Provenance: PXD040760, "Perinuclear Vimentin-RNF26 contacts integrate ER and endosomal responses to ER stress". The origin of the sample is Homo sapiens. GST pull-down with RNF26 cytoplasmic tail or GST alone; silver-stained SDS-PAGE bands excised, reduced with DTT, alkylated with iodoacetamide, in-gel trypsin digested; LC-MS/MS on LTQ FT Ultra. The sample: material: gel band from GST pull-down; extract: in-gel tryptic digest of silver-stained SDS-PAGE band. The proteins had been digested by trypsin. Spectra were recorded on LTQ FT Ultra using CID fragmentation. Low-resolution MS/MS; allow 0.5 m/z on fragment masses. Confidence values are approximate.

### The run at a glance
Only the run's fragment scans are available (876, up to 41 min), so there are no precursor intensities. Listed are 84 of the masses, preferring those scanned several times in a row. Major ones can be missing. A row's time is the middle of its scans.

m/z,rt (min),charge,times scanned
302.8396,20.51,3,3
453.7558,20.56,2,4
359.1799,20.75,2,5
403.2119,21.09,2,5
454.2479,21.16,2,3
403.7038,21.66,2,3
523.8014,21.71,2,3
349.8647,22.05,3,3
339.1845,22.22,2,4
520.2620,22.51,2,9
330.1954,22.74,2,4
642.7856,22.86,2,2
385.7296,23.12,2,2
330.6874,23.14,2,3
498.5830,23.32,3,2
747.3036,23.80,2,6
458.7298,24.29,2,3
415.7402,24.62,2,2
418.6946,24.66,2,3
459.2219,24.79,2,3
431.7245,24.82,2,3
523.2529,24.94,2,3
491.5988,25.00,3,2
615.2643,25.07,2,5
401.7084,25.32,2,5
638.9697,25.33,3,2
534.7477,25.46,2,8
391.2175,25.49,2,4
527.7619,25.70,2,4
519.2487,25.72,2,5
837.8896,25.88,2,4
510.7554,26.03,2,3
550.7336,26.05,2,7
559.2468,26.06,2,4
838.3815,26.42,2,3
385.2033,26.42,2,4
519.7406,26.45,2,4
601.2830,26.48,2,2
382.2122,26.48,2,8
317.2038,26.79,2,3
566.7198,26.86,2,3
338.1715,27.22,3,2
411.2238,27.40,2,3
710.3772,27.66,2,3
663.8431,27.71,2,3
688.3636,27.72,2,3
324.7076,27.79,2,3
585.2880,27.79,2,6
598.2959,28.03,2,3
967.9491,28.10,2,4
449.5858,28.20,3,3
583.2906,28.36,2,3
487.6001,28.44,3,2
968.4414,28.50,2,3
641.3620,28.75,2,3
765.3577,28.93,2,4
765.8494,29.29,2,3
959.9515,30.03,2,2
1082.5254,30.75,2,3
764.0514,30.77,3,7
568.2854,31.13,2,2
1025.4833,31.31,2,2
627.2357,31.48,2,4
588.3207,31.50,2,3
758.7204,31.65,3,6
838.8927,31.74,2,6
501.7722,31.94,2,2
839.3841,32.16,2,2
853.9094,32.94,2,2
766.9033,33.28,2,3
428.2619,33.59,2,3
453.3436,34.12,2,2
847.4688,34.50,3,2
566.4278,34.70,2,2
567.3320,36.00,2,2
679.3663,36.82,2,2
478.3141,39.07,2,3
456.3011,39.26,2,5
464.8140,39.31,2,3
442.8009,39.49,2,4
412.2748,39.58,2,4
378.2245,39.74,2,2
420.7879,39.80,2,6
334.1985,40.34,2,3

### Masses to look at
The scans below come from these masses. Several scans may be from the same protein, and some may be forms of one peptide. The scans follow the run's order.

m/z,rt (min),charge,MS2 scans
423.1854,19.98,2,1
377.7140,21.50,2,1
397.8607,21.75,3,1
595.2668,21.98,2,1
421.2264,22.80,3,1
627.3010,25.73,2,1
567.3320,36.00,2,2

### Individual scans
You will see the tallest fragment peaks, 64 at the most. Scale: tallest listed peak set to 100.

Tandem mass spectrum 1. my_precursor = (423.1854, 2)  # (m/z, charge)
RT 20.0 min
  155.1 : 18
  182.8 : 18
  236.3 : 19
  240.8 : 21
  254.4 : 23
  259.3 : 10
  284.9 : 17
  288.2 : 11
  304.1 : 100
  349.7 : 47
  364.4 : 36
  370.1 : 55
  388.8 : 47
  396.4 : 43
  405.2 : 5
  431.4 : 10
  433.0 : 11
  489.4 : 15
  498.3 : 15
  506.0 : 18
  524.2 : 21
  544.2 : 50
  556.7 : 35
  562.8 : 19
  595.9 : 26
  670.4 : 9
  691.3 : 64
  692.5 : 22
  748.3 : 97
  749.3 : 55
Proposed sequence: PGEEEER (confidence 95%)
Source protein: E3 ubiquitin-protein ligase RNF31 (RNF31, Q96EP0)
Peak labels:
  155.1 : 18 [b2]
  182.8 : 18 [n/a]
  236.3 : 19 [n/a]
  240.8 : 21 [n/a]
  254.4 : 23 [n/a]
  259.3 : 10 [n/a]
  284.9 : 17 [n/a]
  288.2 : 11 [n/a]
  304.1 : 100 [y2]
  349.7 : 47 [n/a]
  364.4 : 36 [n/a]
  370.1 : 55 [n/a]
  388.8 : 47 [n/a]
  396.4 : 43 [n/a]
  405.2 : 5 [n/a]
  431.4 : 10 [n/a]
  433.0 : 11 [n/a]
  489.4 : 15 [n/a]
  498.3 : 15 [n/a]
  506.0 : 18 [n/a]
  524.2 : 21 [b5-H2O]
  544.2 : 50 [n/a]
  556.7 : 35 [n/a]
  562.8 : 19 [n/a]
  595.9 : 26 [n/a]
  670.4 : 9 [n/a]
  691.3 : 64 [y5]
  692.5 : 22 [n/a]
  748.3 : 97 [y6]
  749.3 : 55 [y6 13C]

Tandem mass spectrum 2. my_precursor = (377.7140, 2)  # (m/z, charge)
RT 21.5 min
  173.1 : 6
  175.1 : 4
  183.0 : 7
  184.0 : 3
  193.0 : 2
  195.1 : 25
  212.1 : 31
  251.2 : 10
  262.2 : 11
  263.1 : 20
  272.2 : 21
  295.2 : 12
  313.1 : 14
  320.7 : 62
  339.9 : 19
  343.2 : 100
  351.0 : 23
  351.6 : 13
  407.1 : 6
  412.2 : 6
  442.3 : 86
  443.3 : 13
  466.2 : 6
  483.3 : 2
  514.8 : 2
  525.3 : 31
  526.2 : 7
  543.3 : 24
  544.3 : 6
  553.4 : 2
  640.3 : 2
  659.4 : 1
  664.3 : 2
Proposed sequence: NPTVAPR (confidence 99%)
Source protein: Calpain-15 (CAPN15, O75808)
Peak labels:
  173.1 : 6 [n/a]
  175.1 : 4 [y1]
  183.0 : 7 [n/a]
  184.0 : 3 [n/a]
  193.0 : 2 [n/a]
  195.1 : 25 [b2-NH3]
  212.1 : 31 [b2]
  251.2 : 10 [n/a]
  262.2 : 11 [n/a]
  263.1 : 20 [y5-H2O(2+)]
  272.2 : 21 [y2]
  295.2 : 12 [b3-H2O]
  313.1 : 14 [b3]
  320.7 : 62 [y6(2+)]
  339.9 : 19 [n/a]
  343.2 : 100 [y3]
  351.0 : 23 [n/a]
  351.6 : 13 [n/a]
  407.1 : 6 [n/a]
  412.2 : 6 [b4]
  442.3 : 86 [y4]
  443.3 : 13 [y4 13C]
  466.2 : 6 [b5-NH3]
  483.3 : 2 [b5]
  514.8 : 2 [n/a]
  525.3 : 31 [n/a]
  526.2 : 7 [n/a]
  543.3 : 24 [y5]
  544.3 : 6 [y5 13C]
  553.4 : 2 [n/a]
  640.3 : 2 [n/a]
  659.4 : 1 [n/a]
  664.3 : 2 [n/a]

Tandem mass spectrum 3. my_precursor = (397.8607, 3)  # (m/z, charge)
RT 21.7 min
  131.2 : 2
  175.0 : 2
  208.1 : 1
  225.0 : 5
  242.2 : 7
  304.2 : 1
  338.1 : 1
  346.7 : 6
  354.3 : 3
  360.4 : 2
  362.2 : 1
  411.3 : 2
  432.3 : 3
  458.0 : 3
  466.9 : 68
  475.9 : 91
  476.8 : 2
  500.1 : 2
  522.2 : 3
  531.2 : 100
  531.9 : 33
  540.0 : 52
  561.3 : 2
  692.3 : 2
Proposed sequence: IQEEMEKER (confidence 90%)
Peak labels:
  131.2 : 2 [n/a]
  175.0 : 2 [n/a]
  208.1 : 1 [n/a]
  225.0 : 5 [b2-NH3]
  242.2 : 7 [b2]
  304.2 : 1 [n/a]
  338.1 : 1 [n/a]
  346.7 : 6 [y5(2+)]
  354.3 : 3 [n/a]
  360.4 : 2 [y8(3+)]
  362.2 : 1 [n/a]
  411.3 : 2 [y6(2+)]
  432.3 : 3 [y3]
  458.0 : 3 [n/a]
  466.9 : 68 [y7-H2O(2+)]
  475.9 : 91 [y7(2+)]
  476.8 : 2 [n/a]
  500.1 : 2 [n/a]
  522.2 : 3 [n/a]
  531.2 : 100 [n/a]
  531.9 : 33 [n/a]
  540.0 : 52 [y8(2+)]
  561.3 : 2 [y4]
  692.3 : 2 [y5]

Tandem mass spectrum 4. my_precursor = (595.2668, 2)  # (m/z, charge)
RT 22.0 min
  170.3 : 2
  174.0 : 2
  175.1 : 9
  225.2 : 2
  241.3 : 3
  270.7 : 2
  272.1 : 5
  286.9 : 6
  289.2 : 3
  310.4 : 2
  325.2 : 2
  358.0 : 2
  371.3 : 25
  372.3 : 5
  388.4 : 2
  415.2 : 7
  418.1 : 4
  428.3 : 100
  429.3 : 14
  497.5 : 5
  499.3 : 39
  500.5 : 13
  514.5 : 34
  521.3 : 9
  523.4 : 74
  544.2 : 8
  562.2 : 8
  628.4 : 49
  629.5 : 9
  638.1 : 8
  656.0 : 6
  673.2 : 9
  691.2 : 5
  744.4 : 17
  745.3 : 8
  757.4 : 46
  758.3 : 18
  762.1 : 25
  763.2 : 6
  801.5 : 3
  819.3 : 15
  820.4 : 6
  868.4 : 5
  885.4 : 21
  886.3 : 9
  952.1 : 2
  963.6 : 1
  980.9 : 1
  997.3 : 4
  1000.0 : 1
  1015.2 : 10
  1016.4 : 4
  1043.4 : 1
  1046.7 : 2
Proposed sequence: GSC[Carbamidomethyl]QEEAGPVR (confidence 99%)
Source protein: Calpain-15 (CAPN15, O75808)
Peak labels:
  170.3 : 2 [n/a]
  174.0 : 2 [n/a]
  175.1 : 9 [y1]
  225.2 : 2 [n/a]
  241.3 : 3 [n/a]
  270.7 : 2 [n/a]
  272.1 : 5 [n/a]
  286.9 : 6 [b3-H2O]
  289.2 : 3 [n/a]
  310.4 : 2 [n/a]
  325.2 : 2 [n/a]
  358.0 : 2 [n/a]
  371.3 : 25 [y3]
  372.3 : 5 [y3 13C]
  388.4 : 2 [n/a]
  415.2 : 7 [b4-H2O]
  418.1 : 4 [n/a]
  428.3 : 100 [y4]
  429.3 : 14 [y4 13C]
  497.5 : 5 [n/a]
  499.3 : 39 [y5]
  500.5 : 13 [n/a]
  514.5 : 34 [n/a]
  521.3 : 9 [n/a]
  523.4 : 74 [y9(2+)]
  544.2 : 8 [b5-H2O]
  562.2 : 8 [b5]
  628.4 : 49 [y6]
  629.5 : 9 [y6 13C]
  638.1 : 8 [n/a]
  656.0 : 6 [n/a]
  673.2 : 9 [b6-H2O]
  691.2 : 5 [b6]
  744.4 : 17 [b7-H2O]
  745.3 : 8 [n/a]
  757.4 : 46 [y7]
  758.3 : 18 [y7 13C]
  762.1 : 25 [b7]
  763.2 : 6 [b7 13C]
  801.5 : 3 [n/a]
  819.3 : 15 [b8]
  820.4 : 6 [b8 13C]
  868.4 : 5 [y8-NH3]
  885.4 : 21 [y8]
  886.3 : 9 [y8 13C]
  952.1 : 2 [n/a]
  963.6 : 1 [n/a]
  980.9 : 1 [n/a]
  997.3 : 4 [n/a]
  1000.0 : 1 [n/a]
  1015.2 : 10 [n/a]
  1016.4 : 4 [n/a]
  1043.4 : 1 [n/a]
  1046.7 : 2 [n/a]

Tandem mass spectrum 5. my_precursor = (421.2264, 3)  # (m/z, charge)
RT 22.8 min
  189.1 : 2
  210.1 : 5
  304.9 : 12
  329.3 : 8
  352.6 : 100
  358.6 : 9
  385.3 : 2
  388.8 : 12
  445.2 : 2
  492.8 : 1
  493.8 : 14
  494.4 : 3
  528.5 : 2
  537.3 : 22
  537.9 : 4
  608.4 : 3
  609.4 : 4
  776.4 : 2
Proposed sequence: TSSPIPAQHAPR (confidence 90%)
Source protein: E3 ubiquitin-protein ligase RNF31 (RNF31, Q96EP0)
Peak labels:
  189.1 : 2 [b2]
  210.1 : 5 [n/a]
  304.9 : 12 [y5(2+)]
  329.3 : 8 [n/a]
  352.6 : 100 [y10-H2O(3+)]
  358.6 : 9 [y10(3+)]
  385.3 : 2 [n/a]
  388.8 : 12 [y7(2+)]
  445.2 : 2 [n/a]
  492.8 : 1 [n/a]
  493.8 : 14 [y9(2+)]
  494.4 : 3 [n/a]
  528.5 : 2 [y10-H2O(2+)]
  537.3 : 22 [y10(2+)]
  537.9 : 4 [n/a]
  608.4 : 3 [y5]
  609.4 : 4 [n/a]
  776.4 : 2 [y7]

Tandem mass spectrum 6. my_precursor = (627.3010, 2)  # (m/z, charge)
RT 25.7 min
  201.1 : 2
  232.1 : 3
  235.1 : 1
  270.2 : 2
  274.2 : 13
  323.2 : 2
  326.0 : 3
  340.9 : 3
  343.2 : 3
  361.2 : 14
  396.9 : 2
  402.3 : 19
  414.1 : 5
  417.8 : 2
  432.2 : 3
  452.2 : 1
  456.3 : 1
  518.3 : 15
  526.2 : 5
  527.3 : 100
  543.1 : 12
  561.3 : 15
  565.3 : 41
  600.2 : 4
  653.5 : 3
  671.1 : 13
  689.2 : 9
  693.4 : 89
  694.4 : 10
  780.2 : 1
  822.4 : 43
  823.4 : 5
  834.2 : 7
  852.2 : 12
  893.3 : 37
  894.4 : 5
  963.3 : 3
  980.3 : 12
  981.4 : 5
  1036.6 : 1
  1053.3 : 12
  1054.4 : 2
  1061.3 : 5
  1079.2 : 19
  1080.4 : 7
Proposed sequence: SLC[Carbamidomethyl]AEGAYQVR (confidence 99%)
Source protein: Calpain-15 (CAPN15, O75808)
Peak labels:
  201.1 : 2 [b2]
  232.1 : 3 [n/a]
  235.1 : 1 [n/a]
  270.2 : 2 [n/a]
  274.2 : 13 [y2]
  323.2 : 2 [n/a]
  326.0 : 3 [n/a]
  340.9 : 3 [n/a]
  343.2 : 3 [b3-H2O]
  361.2 : 14 [b3]
  396.9 : 2 [n/a]
  402.3 : 19 [y3]
  414.1 : 5 [b4-H2O]
  417.8 : 2 [n/a]
  432.2 : 3 [b4]
  452.2 : 1 [n/a]
  456.3 : 1 [n/a]
  518.3 : 15 [y9-H2O(2+)]
  526.2 : 5 [n/a]
  527.3 : 100 [y9(2+)]
  543.1 : 12 [b5-H2O]
  561.3 : 15 [b5]
  565.3 : 41 [y4]
  600.2 : 4 [b6-H2O]
  653.5 : 3 [n/a]
  671.1 : 13 [b7-H2O]
  689.2 : 9 [b7]
  693.4 : 89 [y6]
  694.4 : 10 [y6 13C]
  780.2 : 1 [n/a]
  822.4 : 43 [y7]
  823.4 : 5 [y7 13C]
  834.2 : 7 [b8-H2O]
  852.2 : 12 [b8]
  893.3 : 37 [y8]
  894.4 : 5 [y8 13C]
  963.3 : 3 [b9-NH3]
  980.3 : 12 [b9]
  981.4 : 5 [b9 13C]
  1036.6 : 1 [n/a]
  1053.3 : 12 [y9]
  1054.4 : 2 [y9 13C]
  1061.3 : 5 [b10-H2O]
  1079.2 : 19 [b10]
  1080.4 : 7 [b10 13C]

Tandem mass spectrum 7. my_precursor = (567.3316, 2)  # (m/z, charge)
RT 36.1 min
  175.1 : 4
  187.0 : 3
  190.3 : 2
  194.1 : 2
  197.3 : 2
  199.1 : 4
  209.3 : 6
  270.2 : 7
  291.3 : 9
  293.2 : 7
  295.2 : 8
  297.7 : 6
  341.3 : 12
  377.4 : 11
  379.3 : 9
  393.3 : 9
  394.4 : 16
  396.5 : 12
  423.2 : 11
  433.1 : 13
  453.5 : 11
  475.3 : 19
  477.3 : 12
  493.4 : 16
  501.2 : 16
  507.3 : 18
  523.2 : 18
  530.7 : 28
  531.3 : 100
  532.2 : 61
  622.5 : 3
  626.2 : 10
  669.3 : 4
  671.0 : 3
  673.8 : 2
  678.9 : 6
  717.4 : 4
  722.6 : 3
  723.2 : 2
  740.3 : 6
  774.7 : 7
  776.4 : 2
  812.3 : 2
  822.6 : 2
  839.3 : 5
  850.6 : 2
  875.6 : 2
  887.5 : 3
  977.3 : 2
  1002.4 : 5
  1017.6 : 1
Proposed sequence: GILQTLNVYL (confidence 80%) or something unlisted (confidence 20%)
Source protein: E3 ubiquitin-protein ligase RNF26 (RNF26, Q9BY78), if the peptide is right
Peak labels:
  175.1 : 4 [n/a]
  187.0 : 3 [n/a]
  190.3 : 2 [n/a]
  194.1 : 2 [n/a]
  197.3 : 2 [n/a]
  199.1 : 4 [n/a]
  209.3 : 6 [n/a]
  270.2 : 7 [n/a]
  291.3 : 9 [n/a]
  293.2 : 7 [n/a]
  295.2 : 8 [y2]
  297.7 : 6 [n/a]
  341.3 : 12 [n/a]
  377.4 : 11 [n/a]
  379.3 : 9 [n/a]
  393.3 : 9 [n/a]
  394.4 : 16 [y3 or b4-H2O]
  396.5 : 12 [n/a]
  423.2 : 11 [n/a]
  433.1 : 13 [n/a]
  453.5 : 11 [n/a]
  475.3 : 19 [n/a]
  477.3 : 12 [n/a]
  493.4 : 16 [n/a]
  501.2 : 16 [n/a]
  507.3 : 18 [n/a]
  523.2 : 18 [n/a]
  530.7 : 28 [n/a]
  531.3 : 100 [n/a]
  532.2 : 61 [n/a]
  622.5 : 3 [n/a]
  626.2 : 10 [b6]
  669.3 : 4 [n/a]
  671.0 : 3 [n/a]
  673.8 : 2 [n/a]
  678.9 : 6 [n/a]
  717.4 : 4 [n/a]
  722.6 : 3 [n/a]
  723.2 : 2 [n/a]
  740.3 : 6 [b7]
  774.7 : 7 [n/a]
  776.4 : 2 [n/a]
  812.3 : 2 [n/a]
  822.6 : 2 [n/a]
  839.3 : 5 [n/a]
  850.6 : 2 [y7]
  875.6 : 2 [n/a]
  887.5 : 3 [n/a]
  977.3 : 2 [n/a]
  1002.4 : 5 [n/a]
  1017.6 : 1 [n/a]

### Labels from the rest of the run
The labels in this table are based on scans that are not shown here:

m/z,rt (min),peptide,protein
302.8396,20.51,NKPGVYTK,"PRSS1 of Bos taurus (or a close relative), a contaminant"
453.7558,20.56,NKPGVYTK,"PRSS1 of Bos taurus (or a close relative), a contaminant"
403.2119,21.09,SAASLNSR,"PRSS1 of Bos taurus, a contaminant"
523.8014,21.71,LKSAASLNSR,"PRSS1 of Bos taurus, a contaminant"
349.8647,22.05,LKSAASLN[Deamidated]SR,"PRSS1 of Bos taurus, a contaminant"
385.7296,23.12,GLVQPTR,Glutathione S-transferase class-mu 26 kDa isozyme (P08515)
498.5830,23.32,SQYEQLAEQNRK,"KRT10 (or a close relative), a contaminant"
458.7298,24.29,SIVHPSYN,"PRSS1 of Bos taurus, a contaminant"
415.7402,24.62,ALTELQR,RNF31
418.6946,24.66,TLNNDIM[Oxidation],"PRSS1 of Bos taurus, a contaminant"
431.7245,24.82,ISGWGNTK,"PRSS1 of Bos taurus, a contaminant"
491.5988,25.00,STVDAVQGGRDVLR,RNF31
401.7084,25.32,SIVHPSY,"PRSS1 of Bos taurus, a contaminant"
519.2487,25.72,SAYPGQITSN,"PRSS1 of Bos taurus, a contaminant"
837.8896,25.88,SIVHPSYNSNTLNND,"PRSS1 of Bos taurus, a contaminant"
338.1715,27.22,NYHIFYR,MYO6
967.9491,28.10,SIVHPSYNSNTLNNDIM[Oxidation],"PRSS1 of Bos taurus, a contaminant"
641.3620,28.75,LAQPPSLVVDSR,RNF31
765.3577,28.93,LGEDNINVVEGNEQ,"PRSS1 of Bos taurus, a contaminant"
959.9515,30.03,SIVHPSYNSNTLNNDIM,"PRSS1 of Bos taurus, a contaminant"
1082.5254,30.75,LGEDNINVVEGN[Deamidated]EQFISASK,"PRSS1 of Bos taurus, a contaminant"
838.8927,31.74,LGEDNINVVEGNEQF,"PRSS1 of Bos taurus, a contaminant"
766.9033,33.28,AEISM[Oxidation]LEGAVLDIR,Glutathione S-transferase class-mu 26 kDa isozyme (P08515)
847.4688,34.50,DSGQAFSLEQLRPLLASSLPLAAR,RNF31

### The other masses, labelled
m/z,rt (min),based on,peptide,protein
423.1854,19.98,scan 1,PGEEEER,RNF31
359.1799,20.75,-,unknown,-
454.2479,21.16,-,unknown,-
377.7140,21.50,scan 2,NPTVAPR,CAPN15
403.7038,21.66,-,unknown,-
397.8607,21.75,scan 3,IQEEMEKER,-
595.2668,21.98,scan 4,GSC[Carbamidomethyl]QEEAGPVR,CAPN15
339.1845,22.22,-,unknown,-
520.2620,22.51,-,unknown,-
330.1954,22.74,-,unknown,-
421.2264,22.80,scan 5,TSSPIPAQHAPR,RNF31
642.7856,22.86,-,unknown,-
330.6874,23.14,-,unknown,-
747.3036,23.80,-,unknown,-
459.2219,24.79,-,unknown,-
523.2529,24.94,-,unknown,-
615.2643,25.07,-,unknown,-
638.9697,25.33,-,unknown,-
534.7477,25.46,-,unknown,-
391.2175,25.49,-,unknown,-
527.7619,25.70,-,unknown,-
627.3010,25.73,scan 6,SLC[Carbamidomethyl]AEGAYQVR,CAPN15
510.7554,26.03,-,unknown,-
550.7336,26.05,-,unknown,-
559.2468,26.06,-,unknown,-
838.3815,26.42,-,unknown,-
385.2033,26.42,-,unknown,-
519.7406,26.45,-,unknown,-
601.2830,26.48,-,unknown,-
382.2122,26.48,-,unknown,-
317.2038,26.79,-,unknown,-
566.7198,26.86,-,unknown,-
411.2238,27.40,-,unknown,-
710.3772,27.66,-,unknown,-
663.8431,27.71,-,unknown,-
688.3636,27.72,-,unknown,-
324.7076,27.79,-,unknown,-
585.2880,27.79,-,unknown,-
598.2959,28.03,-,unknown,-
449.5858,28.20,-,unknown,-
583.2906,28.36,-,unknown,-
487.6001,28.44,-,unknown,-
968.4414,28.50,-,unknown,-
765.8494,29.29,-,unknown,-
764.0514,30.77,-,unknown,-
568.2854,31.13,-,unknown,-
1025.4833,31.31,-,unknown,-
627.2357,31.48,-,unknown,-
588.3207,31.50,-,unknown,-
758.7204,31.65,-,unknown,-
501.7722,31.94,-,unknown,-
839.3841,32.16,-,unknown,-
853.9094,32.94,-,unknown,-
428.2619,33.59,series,"probably an ethoxylated polymer, in a series with steps of C2H4O",-
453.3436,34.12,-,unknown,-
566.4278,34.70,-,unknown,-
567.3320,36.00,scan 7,GILQTLNVYL (uncertain),"RNF26, if the peptide is right"
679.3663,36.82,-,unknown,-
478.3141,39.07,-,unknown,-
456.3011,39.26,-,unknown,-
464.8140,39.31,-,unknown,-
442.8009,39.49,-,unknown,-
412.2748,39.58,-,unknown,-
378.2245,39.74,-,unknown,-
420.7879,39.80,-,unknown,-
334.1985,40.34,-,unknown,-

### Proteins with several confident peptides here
- Scans 1 and 5: 2 peptides of E3 ubiquitin-protein ligase RNF31 (RNF31, Q96EP0). These scans cover residues 2-8 and 435-446 of its 1072 residues.
- Scans 2, 4 and 6: 3 peptides of Calpain-15 (CAPN15, O75808). These scans cover residues 99-109, 353-359 and 576-586 of its 1086 residues.